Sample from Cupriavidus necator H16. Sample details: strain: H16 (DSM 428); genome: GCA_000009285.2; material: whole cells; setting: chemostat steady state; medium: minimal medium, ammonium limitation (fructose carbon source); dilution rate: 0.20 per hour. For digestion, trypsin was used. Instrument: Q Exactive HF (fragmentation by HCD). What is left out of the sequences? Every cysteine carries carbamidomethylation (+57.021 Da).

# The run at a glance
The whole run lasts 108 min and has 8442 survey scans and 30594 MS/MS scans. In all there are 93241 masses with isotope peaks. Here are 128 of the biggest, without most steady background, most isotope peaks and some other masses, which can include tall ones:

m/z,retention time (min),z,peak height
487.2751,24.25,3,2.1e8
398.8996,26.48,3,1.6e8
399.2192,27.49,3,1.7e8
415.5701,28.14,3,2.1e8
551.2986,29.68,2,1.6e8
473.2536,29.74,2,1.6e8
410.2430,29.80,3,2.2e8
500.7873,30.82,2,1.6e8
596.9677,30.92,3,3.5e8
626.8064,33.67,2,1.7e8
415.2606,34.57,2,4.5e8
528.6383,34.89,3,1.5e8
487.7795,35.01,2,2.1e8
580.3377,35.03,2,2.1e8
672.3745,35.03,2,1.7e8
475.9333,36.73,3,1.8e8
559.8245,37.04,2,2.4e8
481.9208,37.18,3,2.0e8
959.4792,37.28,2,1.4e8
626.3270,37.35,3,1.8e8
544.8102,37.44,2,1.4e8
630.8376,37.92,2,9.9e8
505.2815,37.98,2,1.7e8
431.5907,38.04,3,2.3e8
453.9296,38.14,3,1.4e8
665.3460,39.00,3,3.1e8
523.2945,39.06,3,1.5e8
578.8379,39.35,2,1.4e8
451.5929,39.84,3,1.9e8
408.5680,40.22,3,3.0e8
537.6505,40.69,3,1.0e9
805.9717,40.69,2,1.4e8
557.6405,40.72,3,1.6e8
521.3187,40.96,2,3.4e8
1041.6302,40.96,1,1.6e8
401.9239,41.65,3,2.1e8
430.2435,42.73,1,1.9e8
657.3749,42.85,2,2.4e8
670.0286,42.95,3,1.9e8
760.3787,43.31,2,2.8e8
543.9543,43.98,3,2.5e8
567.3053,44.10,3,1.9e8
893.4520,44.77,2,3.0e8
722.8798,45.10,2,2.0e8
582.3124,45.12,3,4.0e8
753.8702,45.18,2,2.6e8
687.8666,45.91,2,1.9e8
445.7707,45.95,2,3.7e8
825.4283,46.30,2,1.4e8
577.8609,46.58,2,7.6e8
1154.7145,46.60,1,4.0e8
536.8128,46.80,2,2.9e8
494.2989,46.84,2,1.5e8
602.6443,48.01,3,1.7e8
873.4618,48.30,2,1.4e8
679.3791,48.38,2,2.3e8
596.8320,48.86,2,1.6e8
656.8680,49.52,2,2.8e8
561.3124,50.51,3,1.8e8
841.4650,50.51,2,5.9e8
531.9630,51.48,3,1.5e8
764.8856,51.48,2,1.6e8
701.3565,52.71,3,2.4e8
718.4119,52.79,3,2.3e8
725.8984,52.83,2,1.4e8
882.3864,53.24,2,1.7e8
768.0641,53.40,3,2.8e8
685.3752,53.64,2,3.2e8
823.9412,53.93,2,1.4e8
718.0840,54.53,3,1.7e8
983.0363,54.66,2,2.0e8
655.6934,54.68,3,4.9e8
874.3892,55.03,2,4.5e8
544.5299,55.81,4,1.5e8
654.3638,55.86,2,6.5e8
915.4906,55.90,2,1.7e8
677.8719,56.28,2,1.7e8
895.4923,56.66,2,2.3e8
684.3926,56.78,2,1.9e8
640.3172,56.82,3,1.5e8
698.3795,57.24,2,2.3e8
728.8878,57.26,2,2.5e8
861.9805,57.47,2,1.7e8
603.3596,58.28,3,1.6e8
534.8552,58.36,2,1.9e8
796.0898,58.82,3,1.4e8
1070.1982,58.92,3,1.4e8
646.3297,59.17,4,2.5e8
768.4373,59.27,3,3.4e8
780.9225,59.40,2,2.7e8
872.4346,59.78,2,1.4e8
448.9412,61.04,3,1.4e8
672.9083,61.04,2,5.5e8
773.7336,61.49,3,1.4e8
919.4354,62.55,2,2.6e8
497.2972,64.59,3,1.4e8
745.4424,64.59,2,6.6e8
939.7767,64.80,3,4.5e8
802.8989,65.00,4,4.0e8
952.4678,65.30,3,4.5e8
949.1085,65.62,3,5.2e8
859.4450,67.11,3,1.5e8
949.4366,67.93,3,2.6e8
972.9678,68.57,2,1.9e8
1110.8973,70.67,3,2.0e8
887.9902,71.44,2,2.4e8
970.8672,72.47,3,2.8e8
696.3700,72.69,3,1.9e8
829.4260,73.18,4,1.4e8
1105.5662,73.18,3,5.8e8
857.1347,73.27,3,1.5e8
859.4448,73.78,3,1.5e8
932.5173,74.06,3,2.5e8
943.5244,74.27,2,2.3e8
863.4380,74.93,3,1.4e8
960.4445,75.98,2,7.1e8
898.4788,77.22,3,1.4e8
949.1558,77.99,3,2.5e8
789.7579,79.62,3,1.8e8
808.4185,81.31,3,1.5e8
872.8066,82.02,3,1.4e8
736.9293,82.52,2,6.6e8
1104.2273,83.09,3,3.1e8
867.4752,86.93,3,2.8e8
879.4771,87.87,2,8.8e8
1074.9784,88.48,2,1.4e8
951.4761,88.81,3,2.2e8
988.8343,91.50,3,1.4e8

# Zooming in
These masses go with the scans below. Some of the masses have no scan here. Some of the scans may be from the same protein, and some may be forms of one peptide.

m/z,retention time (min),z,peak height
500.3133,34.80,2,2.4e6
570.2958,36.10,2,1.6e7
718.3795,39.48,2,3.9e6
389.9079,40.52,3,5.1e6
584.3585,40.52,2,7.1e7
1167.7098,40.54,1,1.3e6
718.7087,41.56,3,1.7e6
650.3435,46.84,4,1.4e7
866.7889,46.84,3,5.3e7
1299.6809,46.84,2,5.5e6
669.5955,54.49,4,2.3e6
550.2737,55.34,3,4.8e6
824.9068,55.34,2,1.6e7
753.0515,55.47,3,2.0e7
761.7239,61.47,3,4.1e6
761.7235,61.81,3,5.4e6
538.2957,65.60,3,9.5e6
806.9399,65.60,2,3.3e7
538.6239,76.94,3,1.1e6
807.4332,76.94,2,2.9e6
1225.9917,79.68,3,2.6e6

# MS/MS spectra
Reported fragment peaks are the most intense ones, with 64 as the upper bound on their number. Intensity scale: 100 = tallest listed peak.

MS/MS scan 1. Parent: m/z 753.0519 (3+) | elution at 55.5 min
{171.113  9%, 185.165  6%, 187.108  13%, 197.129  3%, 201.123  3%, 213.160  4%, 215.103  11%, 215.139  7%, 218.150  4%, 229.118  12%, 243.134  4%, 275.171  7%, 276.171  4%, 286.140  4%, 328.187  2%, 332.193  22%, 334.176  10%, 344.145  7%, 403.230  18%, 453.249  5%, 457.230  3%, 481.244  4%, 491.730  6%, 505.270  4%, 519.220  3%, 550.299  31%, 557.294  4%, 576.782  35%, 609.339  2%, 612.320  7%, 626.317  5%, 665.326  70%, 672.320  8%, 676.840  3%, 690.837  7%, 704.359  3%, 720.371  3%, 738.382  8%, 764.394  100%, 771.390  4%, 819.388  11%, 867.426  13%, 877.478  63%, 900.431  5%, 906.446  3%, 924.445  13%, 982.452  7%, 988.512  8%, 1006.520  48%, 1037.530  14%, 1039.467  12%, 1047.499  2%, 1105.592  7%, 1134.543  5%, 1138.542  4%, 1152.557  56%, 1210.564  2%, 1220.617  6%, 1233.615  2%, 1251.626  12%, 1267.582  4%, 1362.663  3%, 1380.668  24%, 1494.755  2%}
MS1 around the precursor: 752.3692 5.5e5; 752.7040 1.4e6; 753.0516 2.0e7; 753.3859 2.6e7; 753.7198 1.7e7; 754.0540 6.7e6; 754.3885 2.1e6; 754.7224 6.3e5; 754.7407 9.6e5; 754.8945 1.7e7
Identified fragments:
171.113,b2
185.165,IV-CO internal
187.108,DV-CO internal
201.123,y2-NH3
213.160,IV internal
215.103,DV internal
215.139,EI-CO internal
218.150,y2
229.118,LD internal
243.134,EI internal
275.171,y3
276.171,FK internal
286.140,GLD internal
328.187,LDV internal
332.193,y4
334.176,b3
344.145,DVE internal
403.230,y5
453.249,a4
457.230,LDVE internal
481.244,b4
550.299,y6
576.782,b10++
609.339,b5
626.317,b11++
665.326,y7
690.837,b12++
720.371,b6-H2O
738.382,b6
764.394,y8
867.426,b7
877.478,y9
924.445,b8
988.512,y10-H2O
1006.520,y10
1037.530,b9
1047.499,b20-NH3++
1105.592,y11
1134.543,b10-H2O
1152.557,b10
1220.617,y12
1233.615,b11-H2O
1251.626,b11
1362.663,b12-H2O
1380.668,b12
Plausible peptides: {"LGYFKEEGLDVEIVDFAGGAK": "high, 99%"}

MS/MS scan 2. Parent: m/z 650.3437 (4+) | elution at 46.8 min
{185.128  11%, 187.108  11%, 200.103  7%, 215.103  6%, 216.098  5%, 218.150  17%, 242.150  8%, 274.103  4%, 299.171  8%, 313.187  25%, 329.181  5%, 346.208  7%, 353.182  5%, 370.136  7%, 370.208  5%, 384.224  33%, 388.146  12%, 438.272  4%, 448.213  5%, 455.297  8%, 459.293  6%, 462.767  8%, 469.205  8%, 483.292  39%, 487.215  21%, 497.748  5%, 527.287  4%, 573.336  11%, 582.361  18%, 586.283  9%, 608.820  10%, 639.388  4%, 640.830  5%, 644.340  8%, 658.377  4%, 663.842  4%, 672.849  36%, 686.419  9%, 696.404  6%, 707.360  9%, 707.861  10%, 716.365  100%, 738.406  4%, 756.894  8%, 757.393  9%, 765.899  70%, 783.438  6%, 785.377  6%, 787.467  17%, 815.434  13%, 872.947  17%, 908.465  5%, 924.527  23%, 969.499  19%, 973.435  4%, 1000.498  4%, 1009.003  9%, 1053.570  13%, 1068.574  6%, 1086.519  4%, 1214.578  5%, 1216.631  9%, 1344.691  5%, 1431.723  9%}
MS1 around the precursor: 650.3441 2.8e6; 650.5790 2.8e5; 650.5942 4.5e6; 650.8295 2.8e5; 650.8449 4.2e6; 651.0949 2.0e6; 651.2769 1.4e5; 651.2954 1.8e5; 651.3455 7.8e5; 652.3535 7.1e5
Identified fragments:
185.128,b2
187.108,VS internal
200.103,QA internal
215.103,DV internal
216.098,GSA internal
218.150,y2
242.150,LQ internal
274.103,SAD internal
299.171,QAV internal
313.187,b3
329.181,y3-NH3
346.208,y3
384.224,b4
455.297,a5
459.293,y4
462.767,y8++
483.292,b5
527.287,y9++
573.336,y5
582.361,b6
608.820,y10++
639.388,b7
644.340,y11++
663.842,y12-H2O++
672.849,y12++
686.419,y6
696.404,b8
707.360,y13-H2O++
707.861,y13-H2O++ iso1
716.365,y13++
756.894,y14-H2O++
757.393,y14-NH3++
765.899,y14++
783.438,b9
787.467,y7
815.434,y15++
872.947,y16++
908.465,y17++
924.527,y8
969.499,b11
1000.498,y20-NH3++
1009.003,y20++
1053.570,y9
1068.574,b12
1216.631,y10
1344.691,y12
1431.723,y13
Plausible peptides: {"ALQAVVGGSADVVSGAYEHTINLQAK": "high, 99%"}

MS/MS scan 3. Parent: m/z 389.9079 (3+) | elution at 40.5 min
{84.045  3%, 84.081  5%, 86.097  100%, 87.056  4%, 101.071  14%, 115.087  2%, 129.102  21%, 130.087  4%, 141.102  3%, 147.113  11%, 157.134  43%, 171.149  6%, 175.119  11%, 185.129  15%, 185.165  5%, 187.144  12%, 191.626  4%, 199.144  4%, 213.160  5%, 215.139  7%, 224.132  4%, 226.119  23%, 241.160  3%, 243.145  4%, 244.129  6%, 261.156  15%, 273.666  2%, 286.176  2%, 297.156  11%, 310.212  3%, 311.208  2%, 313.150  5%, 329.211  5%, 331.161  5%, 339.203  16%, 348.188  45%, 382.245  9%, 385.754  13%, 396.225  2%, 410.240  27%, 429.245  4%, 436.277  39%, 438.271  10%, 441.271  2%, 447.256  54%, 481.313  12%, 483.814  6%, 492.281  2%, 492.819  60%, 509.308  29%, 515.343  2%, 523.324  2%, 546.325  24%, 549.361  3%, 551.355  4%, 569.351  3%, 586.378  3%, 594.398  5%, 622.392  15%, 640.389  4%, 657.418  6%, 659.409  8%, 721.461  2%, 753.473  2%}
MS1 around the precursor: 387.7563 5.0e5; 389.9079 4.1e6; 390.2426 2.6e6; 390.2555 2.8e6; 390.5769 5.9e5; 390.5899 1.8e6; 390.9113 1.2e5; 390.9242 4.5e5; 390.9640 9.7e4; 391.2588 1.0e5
Identified fragments:
84.045,Imm-Q-NH3
84.081,Imm-K-NH3
86.097,Imm-L/I
87.056,Imm-N
101.071,Imm-Q
129.102,y1-H2O
130.087,y1-NH3
141.102,a2
147.113,y1
171.149,VV-CO internal
185.165,IV-CO internal
199.144,VV internal
213.160,IV internal
224.132,y4++
226.119,PQ internal
243.145,y2-H2O
244.129,y2-NH3
261.156,y2
273.666,y5++
286.176,VVS internal
297.156,b3
331.161,y3-NH3
339.203,PQI internal
348.188,y3
382.245,a4
410.240,b4
429.245,y4-H2O
438.271,PQIV internal
447.256,y4
481.313,a5
492.281,b5-NH3
509.308,b5
546.325,y5
551.355,PQIVL internal
594.398,a6
622.392,b6
659.409,y6
721.461,b7
Plausible peptides: {"APQIVLVVSNK": "high, 99%"}

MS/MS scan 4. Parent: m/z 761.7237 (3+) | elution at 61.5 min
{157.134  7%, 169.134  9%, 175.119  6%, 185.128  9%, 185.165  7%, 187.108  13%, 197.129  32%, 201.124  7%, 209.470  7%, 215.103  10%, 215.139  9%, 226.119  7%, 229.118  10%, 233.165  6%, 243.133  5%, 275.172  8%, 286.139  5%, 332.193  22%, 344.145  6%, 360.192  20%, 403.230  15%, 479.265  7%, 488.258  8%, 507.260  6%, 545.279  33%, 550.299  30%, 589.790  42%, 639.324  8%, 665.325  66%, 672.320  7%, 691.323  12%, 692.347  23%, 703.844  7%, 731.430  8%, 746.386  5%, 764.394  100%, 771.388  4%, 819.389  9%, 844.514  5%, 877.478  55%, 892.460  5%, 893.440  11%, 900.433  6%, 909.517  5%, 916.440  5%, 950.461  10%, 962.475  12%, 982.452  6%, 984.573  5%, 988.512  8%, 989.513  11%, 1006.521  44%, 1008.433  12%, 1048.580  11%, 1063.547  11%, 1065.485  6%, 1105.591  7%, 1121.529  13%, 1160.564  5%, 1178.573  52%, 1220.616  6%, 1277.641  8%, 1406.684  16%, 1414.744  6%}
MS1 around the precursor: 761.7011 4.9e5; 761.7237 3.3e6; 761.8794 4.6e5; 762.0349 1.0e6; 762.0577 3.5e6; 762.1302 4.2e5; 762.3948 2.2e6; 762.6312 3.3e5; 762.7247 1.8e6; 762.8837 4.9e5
Compared with scan 1, this peptide measures about 26.02 Da heavier. Shared peaks include scan 1's y4, y5, y6, y7, y9, y10, y11 and y12. Shifted by that mass: that scan's b2 to 197.129, b3 to 360.192, b4 to 507.260, b6 to 764.394, b7 to 893.440.
Identified fragments:
169.134,a2
187.108,DV-CO internal
197.129,b2
201.124,y2-NH3
215.103,DV internal
215.139,EI-CO internal
229.118,LD internal
243.133,EI internal
275.172,y3
286.139,GLD internal
332.193,y4
344.145,DVE internal
360.192,b3
403.230,y5
479.265,a4
507.260,b4
550.299,y6
589.790,b10++
639.324,b11++
665.325,y7
703.844,b12++
746.386,b6-H2O
764.394,b6
877.478,y9
893.440,b7
950.461,b8
988.512,y10-H2O
1006.521,y10
1063.547,b9
1105.591,y11
1160.564,b10-H2O
1178.573,b10
1220.616,y12
1277.641,b11
1406.684,b12
Plausible peptides: {"[+26.0157]-LGYFKEEGLDVEIVDFAGGAK": "medium, 65%"}

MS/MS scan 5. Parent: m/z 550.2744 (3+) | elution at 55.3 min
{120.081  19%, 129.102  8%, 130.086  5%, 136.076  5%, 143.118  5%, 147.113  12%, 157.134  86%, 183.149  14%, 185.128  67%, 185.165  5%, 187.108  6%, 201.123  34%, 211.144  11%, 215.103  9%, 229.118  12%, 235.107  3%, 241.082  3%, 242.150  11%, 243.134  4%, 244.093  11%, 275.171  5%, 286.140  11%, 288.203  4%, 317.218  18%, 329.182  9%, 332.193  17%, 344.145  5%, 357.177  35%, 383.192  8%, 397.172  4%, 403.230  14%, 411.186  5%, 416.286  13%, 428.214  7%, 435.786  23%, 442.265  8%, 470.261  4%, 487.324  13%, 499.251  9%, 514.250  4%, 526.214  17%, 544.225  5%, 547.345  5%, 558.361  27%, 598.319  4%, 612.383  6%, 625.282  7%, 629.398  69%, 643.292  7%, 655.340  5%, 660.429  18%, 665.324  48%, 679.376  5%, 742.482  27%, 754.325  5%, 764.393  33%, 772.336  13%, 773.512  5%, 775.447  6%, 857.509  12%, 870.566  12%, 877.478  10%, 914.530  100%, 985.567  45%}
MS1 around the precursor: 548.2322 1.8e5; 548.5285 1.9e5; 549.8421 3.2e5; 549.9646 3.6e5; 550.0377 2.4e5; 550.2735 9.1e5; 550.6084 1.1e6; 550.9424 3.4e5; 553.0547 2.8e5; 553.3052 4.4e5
Compared with scan 1, this peptide measures about 608.33 Da lighter. The peaks in common include scan 1's y3, y4, y5, y7, y8 and y9. Moved by the same mass: scan 1's b10 to 544.225 (b5 here), b11 to 643.292 (b6 here), b12 to 772.336 (b7 here).
Identified fragments:
120.081,Imm-F
129.102,y1-H2O
130.086,y1-NH3
147.113,y1
201.123,y2-NH3
241.082,b2-H2O
275.171,y3
286.140,GLD internal
332.193,y4
344.145,DVE internal
403.230,y5
411.186,b4-H2O
526.214,b5-H2O
544.225,b5
625.282,b6-H2O
643.292,b6
665.324,y7
754.325,b7-H2O
764.393,y8
772.336,b7
877.478,y9
Plausible peptides: {"EEGLDVEIVDFAGGAK": "high, 99%"}

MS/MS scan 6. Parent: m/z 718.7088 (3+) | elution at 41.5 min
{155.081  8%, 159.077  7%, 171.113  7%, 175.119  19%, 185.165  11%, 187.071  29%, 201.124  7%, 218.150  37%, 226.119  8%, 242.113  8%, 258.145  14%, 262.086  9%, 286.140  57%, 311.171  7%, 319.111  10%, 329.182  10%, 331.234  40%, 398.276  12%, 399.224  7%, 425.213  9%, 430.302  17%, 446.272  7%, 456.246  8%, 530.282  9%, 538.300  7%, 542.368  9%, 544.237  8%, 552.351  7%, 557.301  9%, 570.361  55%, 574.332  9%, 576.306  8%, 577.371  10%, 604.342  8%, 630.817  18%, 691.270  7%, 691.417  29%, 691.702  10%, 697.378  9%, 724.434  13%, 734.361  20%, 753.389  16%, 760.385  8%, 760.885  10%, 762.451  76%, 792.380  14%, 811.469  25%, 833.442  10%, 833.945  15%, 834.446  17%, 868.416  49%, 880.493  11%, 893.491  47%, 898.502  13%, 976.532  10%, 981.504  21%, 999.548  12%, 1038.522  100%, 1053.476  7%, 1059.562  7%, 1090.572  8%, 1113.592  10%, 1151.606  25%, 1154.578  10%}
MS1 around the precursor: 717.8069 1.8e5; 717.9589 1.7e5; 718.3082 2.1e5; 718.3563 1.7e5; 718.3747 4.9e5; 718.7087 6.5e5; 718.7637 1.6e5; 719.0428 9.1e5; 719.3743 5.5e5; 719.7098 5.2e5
Identified fragments:
155.081,PG internal
171.113,IG internal
201.124,y2-NH3
218.150,y2
226.119,APG internal
242.113,PGS internal
258.145,GVT internal
262.086,NM[+15.9949] internal
329.182,GVTA internal
331.234,y3
398.276,b4
430.302,y4
542.368,a6
544.237,PGSSTN internal
552.351,b6-H2O
557.301,b12++
570.361,b6
577.371,y5
630.817,b13++
691.417,y6
724.434,b8
760.385,y15-CH4SO++
760.885,y15-CH4SO++ iso1
762.451,y7
792.380,y15++
811.469,b9
880.493,b10-H2O
893.491,y8
898.502,b10
976.532,y9-CH4SO
999.548,b11
1090.572,y10-CH4SO
1113.592,b12
1154.578,y10
Plausible peptides: {"KIGVTAPGSSTNM[+15.9949]MANFVLAK isolated at M+1": "high, 99%"}

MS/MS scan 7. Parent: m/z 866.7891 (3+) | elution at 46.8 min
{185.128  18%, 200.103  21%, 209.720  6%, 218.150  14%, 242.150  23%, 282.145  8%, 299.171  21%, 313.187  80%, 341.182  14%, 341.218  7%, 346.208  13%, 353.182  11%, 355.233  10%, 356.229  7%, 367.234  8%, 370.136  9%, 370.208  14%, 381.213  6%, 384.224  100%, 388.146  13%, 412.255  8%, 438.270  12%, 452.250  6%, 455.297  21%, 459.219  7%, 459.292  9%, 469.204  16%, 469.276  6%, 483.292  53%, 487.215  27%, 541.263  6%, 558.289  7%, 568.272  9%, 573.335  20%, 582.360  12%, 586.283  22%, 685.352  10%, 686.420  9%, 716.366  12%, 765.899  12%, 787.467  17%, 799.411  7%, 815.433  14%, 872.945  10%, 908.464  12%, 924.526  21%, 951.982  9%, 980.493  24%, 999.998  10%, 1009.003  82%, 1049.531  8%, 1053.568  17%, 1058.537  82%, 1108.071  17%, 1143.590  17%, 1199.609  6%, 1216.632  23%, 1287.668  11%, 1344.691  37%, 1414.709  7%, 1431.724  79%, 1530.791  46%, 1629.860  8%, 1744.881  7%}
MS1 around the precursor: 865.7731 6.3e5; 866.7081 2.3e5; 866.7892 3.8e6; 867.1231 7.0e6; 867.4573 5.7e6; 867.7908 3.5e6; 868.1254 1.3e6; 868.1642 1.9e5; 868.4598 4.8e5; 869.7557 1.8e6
The same neutral mass as scan 2, in a different charge state and at about the same time. Recurring here: scan 2's y12, y13, y13++, y14++, y15++, y16++, y17++ and y20++.
Identified fragments:
185.128,b2
200.103,QA internal
218.150,y2
242.150,LQ internal
299.171,QAV internal
313.187,b3
341.218,INL internal
346.208,y3
356.229,a4
384.224,b4
412.255,LQAV internal
455.297,a5
459.292,y4
469.276,INLQ internal
483.292,b5
573.335,y5
582.360,b6
686.420,y6
716.366,y13++
765.899,y14++
787.467,y7
815.433,y15++
872.945,y16++
908.464,y17++
924.526,y8
951.982,y18++
980.493,y19++
999.998,y20-H2O++
1009.003,y20++
1049.531,y21-H2O++
1053.568,y9
1058.537,y21++
1108.071,y22++
1143.590,y23++
1199.609,y10-NH3
1216.632,y10
1287.668,y11
1344.691,y12
1431.724,y13
1530.791,y14
1629.860,y15
1744.881,y16
Plausible peptides: {"ALQAVVGGSADVVSGAYEHTINLQAK": "high, 99%"}

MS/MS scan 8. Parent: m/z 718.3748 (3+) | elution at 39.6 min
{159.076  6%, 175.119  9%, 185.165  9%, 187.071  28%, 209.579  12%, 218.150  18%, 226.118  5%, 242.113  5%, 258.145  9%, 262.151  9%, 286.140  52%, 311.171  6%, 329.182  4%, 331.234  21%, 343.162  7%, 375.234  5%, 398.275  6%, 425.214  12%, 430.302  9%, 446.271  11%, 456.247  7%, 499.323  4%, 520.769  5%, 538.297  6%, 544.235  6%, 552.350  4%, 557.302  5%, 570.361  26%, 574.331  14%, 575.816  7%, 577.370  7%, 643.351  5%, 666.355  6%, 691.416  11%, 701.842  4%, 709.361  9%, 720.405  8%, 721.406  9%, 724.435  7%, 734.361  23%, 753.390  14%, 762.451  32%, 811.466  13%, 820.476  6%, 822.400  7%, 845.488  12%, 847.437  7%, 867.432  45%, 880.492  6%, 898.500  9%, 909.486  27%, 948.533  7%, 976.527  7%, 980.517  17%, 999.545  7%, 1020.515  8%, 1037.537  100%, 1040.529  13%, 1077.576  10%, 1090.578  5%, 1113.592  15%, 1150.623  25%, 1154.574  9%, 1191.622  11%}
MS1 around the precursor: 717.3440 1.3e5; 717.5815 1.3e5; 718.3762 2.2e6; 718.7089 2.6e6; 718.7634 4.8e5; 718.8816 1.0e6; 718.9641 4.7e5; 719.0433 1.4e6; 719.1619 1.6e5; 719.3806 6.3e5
Identified fragments:
218.150,y2
226.118,APG internal
242.113,PGS internal
258.145,GVT internal
329.182,GVTA internal
331.234,y3
398.275,b4
430.302,y4
499.323,b5
520.769,y9++
544.235,PGSSTN internal
552.350,b6-H2O
557.302,b12++
570.361,b6
577.370,y5
691.416,y6
724.435,b8
762.451,y7
811.466,b9
845.488,y8-CH4SO
880.492,b10-H2O
898.500,b10
909.486,y8
976.527,y9-CH4SO
999.545,b11
1040.529,y9
1090.578,y10-CH4SO
1113.592,b12
1154.574,y10
1191.622,y11-CH4SO
Plausible peptides: {"KIGVTAPGSSTNMM[+15.9949]ANFVLAK": "high, 98%"}
Further peaks fit a co-eluting peptide: GEVIGINSQIYSR (2+), giving y1 175.119, b2 187.071, y2 262.151, b3 286.140, y3 425.214, b5 456.247, y4 538.297, y5 666.355, y6 753.390, y7 867.432, y8 980.517, y9 1037.537, y10 1150.623

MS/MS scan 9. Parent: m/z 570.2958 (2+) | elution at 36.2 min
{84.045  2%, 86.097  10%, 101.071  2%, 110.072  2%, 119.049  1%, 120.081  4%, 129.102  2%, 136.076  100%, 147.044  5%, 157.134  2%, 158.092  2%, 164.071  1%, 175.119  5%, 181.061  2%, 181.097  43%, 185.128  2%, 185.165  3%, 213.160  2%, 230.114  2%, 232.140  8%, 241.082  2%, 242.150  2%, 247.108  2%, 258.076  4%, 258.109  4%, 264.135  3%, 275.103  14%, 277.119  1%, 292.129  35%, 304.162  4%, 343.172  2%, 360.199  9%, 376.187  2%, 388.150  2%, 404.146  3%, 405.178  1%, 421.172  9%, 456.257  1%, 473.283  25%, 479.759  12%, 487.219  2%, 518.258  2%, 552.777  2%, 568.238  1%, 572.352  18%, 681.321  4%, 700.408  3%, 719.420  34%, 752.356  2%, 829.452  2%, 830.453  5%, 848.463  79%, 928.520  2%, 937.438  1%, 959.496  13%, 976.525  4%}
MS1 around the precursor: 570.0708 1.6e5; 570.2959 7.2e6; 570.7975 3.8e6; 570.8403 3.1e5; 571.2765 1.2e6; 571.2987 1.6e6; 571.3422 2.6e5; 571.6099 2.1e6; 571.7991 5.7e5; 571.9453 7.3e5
Identified fragments:
84.045,Imm-E-H2O
86.097,Imm-L/I
101.071,Imm-Q
120.081,Imm-F
136.076,Imm-Y
158.092,y1-NH3
175.119,y1
185.165,VL-CO internal
213.160,VL internal
230.114,QE-CO internal
232.140,y2
242.150,LQ internal
258.109,QE internal
264.135,a2
275.103,b2-NH3
277.119,EF internal
292.129,b2
343.172,y3-NH3
360.199,y3
376.187,EFV internal
404.146,b3-NH3
405.178,QEF internal
421.172,b3
456.257,y4-NH3
473.283,y4
479.759,y8-H2O++
568.238,b4
572.352,y5
719.420,y6
830.453,y7-H2O
848.463,y7
959.496,y8-NH3
976.525,y8
Plausible peptides: {"YQEFVLQGR": "high, 99%"}

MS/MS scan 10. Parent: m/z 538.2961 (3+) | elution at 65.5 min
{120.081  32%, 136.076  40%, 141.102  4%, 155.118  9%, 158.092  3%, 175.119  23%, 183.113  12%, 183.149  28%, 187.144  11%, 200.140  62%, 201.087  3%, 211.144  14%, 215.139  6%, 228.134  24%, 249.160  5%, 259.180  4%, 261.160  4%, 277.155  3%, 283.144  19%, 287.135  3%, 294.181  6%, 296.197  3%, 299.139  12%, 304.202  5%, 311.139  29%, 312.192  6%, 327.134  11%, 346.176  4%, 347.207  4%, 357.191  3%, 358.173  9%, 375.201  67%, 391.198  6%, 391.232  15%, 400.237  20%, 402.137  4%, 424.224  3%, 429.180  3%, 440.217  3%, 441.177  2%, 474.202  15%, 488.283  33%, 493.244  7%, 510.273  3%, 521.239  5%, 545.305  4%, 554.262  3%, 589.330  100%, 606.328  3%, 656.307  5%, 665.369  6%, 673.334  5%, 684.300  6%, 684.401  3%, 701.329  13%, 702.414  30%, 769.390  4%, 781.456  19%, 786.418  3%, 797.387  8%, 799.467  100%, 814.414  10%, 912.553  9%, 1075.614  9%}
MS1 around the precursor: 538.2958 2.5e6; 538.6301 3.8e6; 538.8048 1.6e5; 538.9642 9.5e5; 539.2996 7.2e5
Identified fragments:
120.081,Imm-F
136.076,Imm-Y
158.092,y1-NH3
175.119,y1
183.149,LP-CO internal
187.144,LT-CO internal
200.140,a2
201.087,AE internal
211.144,LP internal
215.139,LT internal
228.134,b2
249.160,YL-CO internal
261.160,LF internal
277.155,YL internal
283.144,FY-CO internal
287.135,y2-NH3
294.181,PLT-H2O internal
299.139,YY-CO internal
311.139,FY internal
312.192,PLT internal
327.134,YY internal
347.207,a3
357.191,b3-H2O
358.173,b3-NH3
375.201,b3
391.232,y7-H2O++
400.237,y7++
424.224,LFY internal
440.217,YYL internal
474.202,FYY internal
488.283,y4
521.239,b4-NH3
589.330,y5
673.334,a5
684.300,b5-NH3
684.401,y6-H2O
701.329,b5
702.414,y6
781.456,y7-H2O
786.418,a6
797.387,b6-NH3
799.467,y7
814.414,b6
912.553,y8
1075.614,y9
Plausible peptides: {"NLFYYLPLTIAER": "high, 99%"}

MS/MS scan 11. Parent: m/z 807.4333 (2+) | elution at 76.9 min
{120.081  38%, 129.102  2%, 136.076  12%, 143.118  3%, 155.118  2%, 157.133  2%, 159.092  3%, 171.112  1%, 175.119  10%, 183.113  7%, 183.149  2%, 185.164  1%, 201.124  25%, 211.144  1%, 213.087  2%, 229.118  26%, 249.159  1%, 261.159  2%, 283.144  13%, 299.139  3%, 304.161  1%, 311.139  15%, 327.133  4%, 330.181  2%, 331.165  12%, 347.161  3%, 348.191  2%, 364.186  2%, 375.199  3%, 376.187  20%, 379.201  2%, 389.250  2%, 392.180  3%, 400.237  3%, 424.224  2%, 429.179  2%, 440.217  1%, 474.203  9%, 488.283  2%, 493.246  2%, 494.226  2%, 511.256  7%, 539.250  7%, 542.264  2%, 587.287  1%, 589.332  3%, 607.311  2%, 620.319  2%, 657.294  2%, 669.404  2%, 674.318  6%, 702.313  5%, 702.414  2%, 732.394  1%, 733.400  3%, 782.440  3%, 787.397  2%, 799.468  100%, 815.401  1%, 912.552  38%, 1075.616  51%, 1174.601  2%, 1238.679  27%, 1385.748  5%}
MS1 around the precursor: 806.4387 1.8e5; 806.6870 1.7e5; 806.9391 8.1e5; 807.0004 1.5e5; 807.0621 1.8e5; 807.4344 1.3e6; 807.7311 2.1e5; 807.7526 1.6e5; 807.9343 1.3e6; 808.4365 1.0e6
Against scan 10, this peptide measures about 0.99 Da heavier. Shared peaks include scan 10's y1, y4, y5, y6, y7, y7++, y8 and y9. Shifted by that mass: that scan's b2 to 229.118, b3 to 376.187, b5 to 702.313, b6 to 815.401.
Identified fragments:
120.081,Imm-F
136.076,Imm-Y
175.119,y1
183.149,LP-CO internal
201.124,a2
211.144,LP internal
229.118,b2
261.159,LF internal
283.144,FY-CO internal
299.139,YY-CO internal
304.161,y2
311.139,FY internal
327.133,YY internal
348.191,a3
375.199,y3
376.187,b3
400.237,y7++
424.224,LFY internal
440.217,YYL internal
474.203,FYY internal
488.283,y4
511.256,a4
539.250,b4
587.287,LFYY internal
589.332,y5
674.318,a5
702.313,b5
702.414,y6
782.440,y7-NH3
787.397,a6
799.468,y7
815.401,b6
912.552,y8
1075.616,y9
1238.679,y10
1385.748,y11
Plausible peptides: {"N[+0.9840]LFYYLPLTIAER": "high, 98%"}

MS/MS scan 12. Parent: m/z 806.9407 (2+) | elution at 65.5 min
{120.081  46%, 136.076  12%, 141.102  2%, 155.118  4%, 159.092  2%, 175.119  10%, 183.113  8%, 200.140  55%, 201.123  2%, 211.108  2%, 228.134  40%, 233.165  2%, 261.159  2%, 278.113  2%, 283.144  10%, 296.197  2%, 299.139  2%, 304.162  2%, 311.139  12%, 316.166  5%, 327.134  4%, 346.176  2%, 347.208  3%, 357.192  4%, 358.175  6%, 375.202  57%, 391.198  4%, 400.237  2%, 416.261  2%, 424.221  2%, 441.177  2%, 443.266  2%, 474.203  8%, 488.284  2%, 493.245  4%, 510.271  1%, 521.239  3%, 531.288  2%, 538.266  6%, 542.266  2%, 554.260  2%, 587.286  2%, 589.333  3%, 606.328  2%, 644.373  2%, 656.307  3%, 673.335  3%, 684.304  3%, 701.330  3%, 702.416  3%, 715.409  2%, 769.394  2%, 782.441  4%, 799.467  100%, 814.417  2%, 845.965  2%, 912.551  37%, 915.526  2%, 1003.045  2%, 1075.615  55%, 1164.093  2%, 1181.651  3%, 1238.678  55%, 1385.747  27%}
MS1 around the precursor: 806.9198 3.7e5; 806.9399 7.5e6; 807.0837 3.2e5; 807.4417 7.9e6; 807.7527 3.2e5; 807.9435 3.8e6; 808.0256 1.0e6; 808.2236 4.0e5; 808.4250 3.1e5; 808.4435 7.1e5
The same neutral mass as scan 10, at another charge and at about the same time. Recurring here: that scan's y1, y4, y5, y6, y7, y7++, y8 and y9.
Identified fragments:
120.081,Imm-F
136.076,Imm-Y
175.119,y1
200.140,a2
211.108,b2-NH3
228.134,b2
233.165,LF-CO internal
261.159,LF internal
283.144,FY-CO internal
299.139,YY-CO internal
304.162,y2
311.139,FY internal
327.134,YY internal
347.208,a3
357.192,b3-H2O
358.175,b3-NH3
375.202,b3
400.237,y7++
424.221,LFY internal
474.203,FYY internal
488.284,y4
510.271,a4
521.239,b4-NH3
538.266,b4
587.286,LFYY internal
589.333,y5
673.335,a5
684.304,b5-NH3
701.330,b5
702.416,y6
782.441,y7-NH3
799.467,y7
814.417,b6
912.551,y8
1075.615,y9
1238.678,b10
1385.747,y11
Plausible peptides: {"NLFYYLPLTIAER": "high, 99%"}

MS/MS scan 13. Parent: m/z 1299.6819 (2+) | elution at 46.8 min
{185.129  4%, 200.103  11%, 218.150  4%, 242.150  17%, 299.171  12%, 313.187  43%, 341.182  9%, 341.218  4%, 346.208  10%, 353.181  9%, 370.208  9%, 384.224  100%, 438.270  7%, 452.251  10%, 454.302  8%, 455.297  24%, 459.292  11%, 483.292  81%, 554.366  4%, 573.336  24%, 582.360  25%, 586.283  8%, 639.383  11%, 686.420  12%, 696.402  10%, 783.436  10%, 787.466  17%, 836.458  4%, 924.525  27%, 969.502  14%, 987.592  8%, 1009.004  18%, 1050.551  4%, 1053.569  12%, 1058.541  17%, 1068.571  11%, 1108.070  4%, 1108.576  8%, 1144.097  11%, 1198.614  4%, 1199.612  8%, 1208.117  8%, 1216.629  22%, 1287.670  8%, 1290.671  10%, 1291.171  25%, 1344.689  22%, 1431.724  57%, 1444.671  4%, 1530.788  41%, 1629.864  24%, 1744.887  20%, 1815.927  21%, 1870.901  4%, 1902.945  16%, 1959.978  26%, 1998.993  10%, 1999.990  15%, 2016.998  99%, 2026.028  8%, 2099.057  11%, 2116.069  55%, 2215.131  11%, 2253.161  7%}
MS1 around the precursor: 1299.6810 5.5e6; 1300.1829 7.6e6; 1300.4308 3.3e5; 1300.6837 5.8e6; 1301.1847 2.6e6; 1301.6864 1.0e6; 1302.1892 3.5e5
The same neutral mass as scan 2, at another charge and at about the same time. Shared peaks include scan 2's y6, y7, y8, y9, y10, y12, y13 and y20++.
Identified fragments:
185.129,b2
200.103,QA internal
218.150,y2
242.150,LQ internal
299.171,QAV internal
313.187,b3
341.218,INL internal
346.208,y3
384.224,b4
455.297,a5
459.292,y4
483.292,b5
554.366,a6
573.336,y5
582.360,b6
639.383,b7
686.420,y6
696.402,b8
783.436,b9
787.466,y7
836.458,b10-H2O
924.525,y8
969.502,b11
1009.004,y20++
1050.551,b12-H2O
1053.569,y9
1058.541,y21++
1068.571,b12
1108.070,y22++
1108.576,y22++ iso1
1198.614,y10-H2O
1199.612,y10-NH3
1216.629,y10
1287.670,y11
1290.671,precursor-H2O++
1291.171,precursor-NH3++
1344.689,y12
1431.724,y13
1530.788,y14
1629.864,y15
1744.887,y16
1815.927,y17
1902.945,y18
1959.978,y19
1998.993,y20-H2O
1999.990,y20-NH3
2016.998,y20
2026.028,b21
2099.057,y21-NH3
2116.069,y21
2215.131,y22
2253.161,b23
Plausible peptides: {"ALQAVVGGSADVVSGAYEHTINLQAK": "high, 99%"}

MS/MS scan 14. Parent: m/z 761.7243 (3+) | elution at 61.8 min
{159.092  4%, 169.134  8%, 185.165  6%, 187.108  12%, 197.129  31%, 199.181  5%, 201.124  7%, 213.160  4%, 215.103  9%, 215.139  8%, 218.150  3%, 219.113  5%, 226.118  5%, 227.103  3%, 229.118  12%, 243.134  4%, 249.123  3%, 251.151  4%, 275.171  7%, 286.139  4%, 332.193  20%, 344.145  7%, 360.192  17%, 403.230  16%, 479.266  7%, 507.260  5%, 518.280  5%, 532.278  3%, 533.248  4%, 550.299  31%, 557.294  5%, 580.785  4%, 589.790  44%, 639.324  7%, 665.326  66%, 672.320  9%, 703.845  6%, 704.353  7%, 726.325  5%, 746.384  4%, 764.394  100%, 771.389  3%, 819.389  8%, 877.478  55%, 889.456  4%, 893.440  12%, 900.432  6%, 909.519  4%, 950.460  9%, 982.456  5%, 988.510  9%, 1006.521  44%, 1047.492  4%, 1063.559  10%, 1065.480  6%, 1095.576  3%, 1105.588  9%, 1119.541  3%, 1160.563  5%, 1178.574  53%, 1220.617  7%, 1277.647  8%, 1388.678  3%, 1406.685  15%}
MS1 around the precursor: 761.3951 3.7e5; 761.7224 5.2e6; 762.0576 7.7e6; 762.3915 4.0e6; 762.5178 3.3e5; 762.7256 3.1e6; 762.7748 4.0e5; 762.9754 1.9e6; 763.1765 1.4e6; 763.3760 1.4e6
Against scan 1, the neutral mass is about 26.02 Da heavier. Recurring here: that scan's y4, y5, y6, y7, y9, y10, y11 and y12. Shifted by that mass: that scan's b2 to 197.129, b3 to 360.192, b4 to 507.260, b6 to 764.394, b7 to 893.440.
Identified fragments:
169.134,a2
185.165,IV-CO internal
187.108,DV-CO internal
197.129,b2
201.124,y2-NH3
213.160,IV internal
215.103,DV internal
215.139,EI-CO internal
218.150,y2
219.113,FA internal
229.118,LD internal
243.134,EI internal
275.171,y3
286.139,GLD internal
332.193,y4
344.145,DVE internal
360.192,b3
403.230,y5
479.266,a4
507.260,b4
532.278,b9++
550.299,y6
580.785,b10-H2O++
589.790,b10++
639.324,b11++
665.326,y7
703.845,b12++
704.353,b12++ iso1
746.384,b6-H2O
764.394,b6
877.478,y9
893.440,b7
950.460,b8
988.510,y10-H2O
1006.521,y10
1105.588,y11
1160.563,b10-H2O
1178.574,b10
1220.617,y12
1277.647,b11
1388.678,b12-H2O
1406.685,b12
Plausible peptides: {"[+26.0157]-LGYFKEEGLDVEIVDFAGGAK": "medium, 75%"}

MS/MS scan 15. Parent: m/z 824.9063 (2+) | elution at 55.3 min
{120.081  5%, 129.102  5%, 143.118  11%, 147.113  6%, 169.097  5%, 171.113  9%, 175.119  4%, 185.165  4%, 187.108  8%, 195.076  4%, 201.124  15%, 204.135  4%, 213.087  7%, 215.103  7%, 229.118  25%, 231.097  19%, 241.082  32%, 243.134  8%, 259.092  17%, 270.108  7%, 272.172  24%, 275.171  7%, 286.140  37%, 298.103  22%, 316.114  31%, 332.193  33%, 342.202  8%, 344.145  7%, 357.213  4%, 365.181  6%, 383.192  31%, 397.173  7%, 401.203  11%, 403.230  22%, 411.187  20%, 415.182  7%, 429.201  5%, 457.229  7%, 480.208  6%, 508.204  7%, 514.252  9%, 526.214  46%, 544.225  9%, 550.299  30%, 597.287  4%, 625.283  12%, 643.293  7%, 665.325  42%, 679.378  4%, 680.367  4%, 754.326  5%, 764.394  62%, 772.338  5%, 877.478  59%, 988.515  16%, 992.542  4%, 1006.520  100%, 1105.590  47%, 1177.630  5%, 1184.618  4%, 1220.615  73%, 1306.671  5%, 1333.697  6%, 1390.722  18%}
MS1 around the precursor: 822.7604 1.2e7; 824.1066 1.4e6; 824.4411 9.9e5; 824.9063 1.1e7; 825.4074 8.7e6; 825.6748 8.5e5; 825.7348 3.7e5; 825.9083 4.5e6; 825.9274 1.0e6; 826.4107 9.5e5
Same neutral mass as scan 5, in a different charge state and at about the same time. Recurring here: scan 5's b7, y1, y3, y4, y5, y7, y8 and y9.
Identified fragments:
120.081,Imm-F
129.102,y1-H2O
143.118,GL-CO internal
147.113,y1
171.113,GL internal
187.108,DV-CO internal
201.124,y2-NH3
215.103,DV internal
229.118,LD internal
231.097,a2
241.082,b2-H2O
243.134,EI internal
259.092,b2
275.171,y3
286.140,GLD internal
298.103,b3-H2O
316.114,b3
332.193,y4
342.202,VEI internal
344.145,DVE internal
401.203,a4
403.230,y5
411.187,b4-H2O
415.182,EGLD internal
429.201,b4
457.229,LDVE internal
526.214,b5-H2O
544.225,b5
550.299,y6
625.283,b6-H2O
643.293,b6
665.325,y7
754.326,b7-H2O
764.394,y8
772.338,b7
877.478,y9
988.515,y10-H2O
1006.520,y10
1105.590,y11
1220.615,y12
1333.697,y13
1390.722,y14
Plausible peptides: {"EEGLDVEIVDFAGGAK": "high, 99%"}

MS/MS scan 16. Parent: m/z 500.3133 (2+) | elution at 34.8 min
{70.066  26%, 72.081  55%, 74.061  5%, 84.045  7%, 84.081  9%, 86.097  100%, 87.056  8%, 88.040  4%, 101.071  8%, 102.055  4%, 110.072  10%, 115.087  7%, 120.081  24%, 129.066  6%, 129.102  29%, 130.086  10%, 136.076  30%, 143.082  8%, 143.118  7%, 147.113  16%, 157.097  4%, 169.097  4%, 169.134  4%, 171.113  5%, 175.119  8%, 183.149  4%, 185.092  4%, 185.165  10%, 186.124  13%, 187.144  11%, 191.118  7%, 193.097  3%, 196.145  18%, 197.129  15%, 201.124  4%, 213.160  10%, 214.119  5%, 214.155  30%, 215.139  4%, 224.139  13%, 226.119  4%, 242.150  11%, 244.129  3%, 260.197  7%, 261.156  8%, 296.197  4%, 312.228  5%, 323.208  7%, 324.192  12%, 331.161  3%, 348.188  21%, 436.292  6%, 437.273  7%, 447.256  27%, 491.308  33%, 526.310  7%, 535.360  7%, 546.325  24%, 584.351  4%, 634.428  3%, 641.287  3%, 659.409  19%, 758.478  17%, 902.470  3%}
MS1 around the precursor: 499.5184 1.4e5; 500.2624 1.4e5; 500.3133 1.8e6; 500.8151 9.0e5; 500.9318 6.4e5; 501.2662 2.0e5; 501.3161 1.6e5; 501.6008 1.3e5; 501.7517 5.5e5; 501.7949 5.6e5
Relative to scan 3, the neutral mass is about 168.09 Da lighter. Shared peaks include that scan's y1, y2, y3, y4, y5 and y6. Moved by the same mass: that scan's b4 to 242.150 (b2 here).
Identified fragments:
72.081,Imm-V
84.045,Imm-Q-NH3
84.081,Imm-K-NH3
86.097,Imm-L/I
87.056,Imm-N
101.071,a1
129.102,y1-H2O
130.086,y1-NH3
147.113,y1
185.165,IV-CO internal
213.160,IV internal
214.155,a2
224.139,b2-H2O
242.150,b2
244.129,y2-NH3
261.156,y2
312.228,VLV internal
323.208,b3-H2O
324.192,b3-NH3
331.161,y3-NH3
348.188,y3
437.273,b4-NH3
447.256,y4
491.308,precursor-H2O++
535.360,b5-H2O
546.325,y5
634.428,b6-H2O
659.409,y6
758.478,y7
Plausible peptides: {"QIVLVVSNK": "high, 99%"}

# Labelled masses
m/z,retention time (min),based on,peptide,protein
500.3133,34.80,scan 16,QIVLVVSNK,"ABC-type transporter, periplasmic component (Q0K943)"
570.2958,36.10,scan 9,YQEFVLQGR,"ABC-type transporter, periplasmic component (Q0K943)"
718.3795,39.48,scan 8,KIGVTAPGSSTNMM[+15.9949]ANFVLAK,"ABC-type transporter, periplasmic component (Q0K943)"
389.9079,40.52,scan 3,APQIVLVVSNK,"ABC-type transporter, periplasmic component (Q0K943)"
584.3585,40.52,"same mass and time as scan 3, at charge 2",APQIVLVVSNK,"ABC-type transporter, periplasmic component (Q0K943)"
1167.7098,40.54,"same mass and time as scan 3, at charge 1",APQIVLVVSNK,"ABC-type transporter, periplasmic component (Q0K943)"
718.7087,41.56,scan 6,KIGVTAPGSSTNM[+15.9949]MANFVLAK isolated at M+1,"ABC-type transporter, periplasmic component (Q0K943)"
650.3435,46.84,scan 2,ALQAVVGGSADVVSGAYEHTINLQAK,"ABC-type transporter, periplasmic component (Q0K943)"
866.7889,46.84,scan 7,ALQAVVGGSADVVSGAYEHTINLQAK,"ABC-type transporter, periplasmic component (Q0K943)"
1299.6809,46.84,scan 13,ALQAVVGGSADVVSGAYEHTINLQAK,"ABC-type transporter, periplasmic component (Q0K943)"
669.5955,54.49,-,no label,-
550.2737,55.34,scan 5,EEGLDVEIVDFAGGAK,"ABC-type transporter, periplasmic component (Q0K943)"
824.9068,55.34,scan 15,EEGLDVEIVDFAGGAK,"ABC-type transporter, periplasmic component (Q0K943)"
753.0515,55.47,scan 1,LGYFKEEGLDVEIVDFAGGAK,"ABC-type transporter, periplasmic component (Q0K943)"
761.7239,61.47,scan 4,[+26.0157]-LGYFKEEGLDVEIVDFAGGAK (uncertain),"ABC-type transporter, periplasmic component (Q0K943), if the peptide is right"
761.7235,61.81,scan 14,[+26.0157]-LGYFKEEGLDVEIVDFAGGAK (uncertain),"ABC-type transporter, periplasmic component (Q0K943), if the peptide is right"
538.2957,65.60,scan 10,NLFYYLPLTIAER,"ABC-type transporter, periplasmic component (Q0K943)"
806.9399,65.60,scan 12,NLFYYLPLTIAER,"ABC-type transporter, periplasmic component (Q0K943)"
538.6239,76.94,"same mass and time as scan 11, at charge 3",N[+0.9840]LFYYLPLTIAER,"ABC-type transporter, periplasmic component (Q0K943)"
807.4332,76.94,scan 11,N[+0.9840]LFYYLPLTIAER,"ABC-type transporter, periplasmic component (Q0K943)"
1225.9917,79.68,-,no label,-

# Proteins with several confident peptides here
- Scans 1, 2, 3, 5, 6, 7, 8, 9, 10, 11, 12, 13, 15 and 16: 8 peptides of ABC-type transporter, periplasmic component (H16_A2383, Q0K943). These scans cover residues 46-105, 109-128 and 143-163 of its 347 residues. Scans 4 and 14 may belong here too.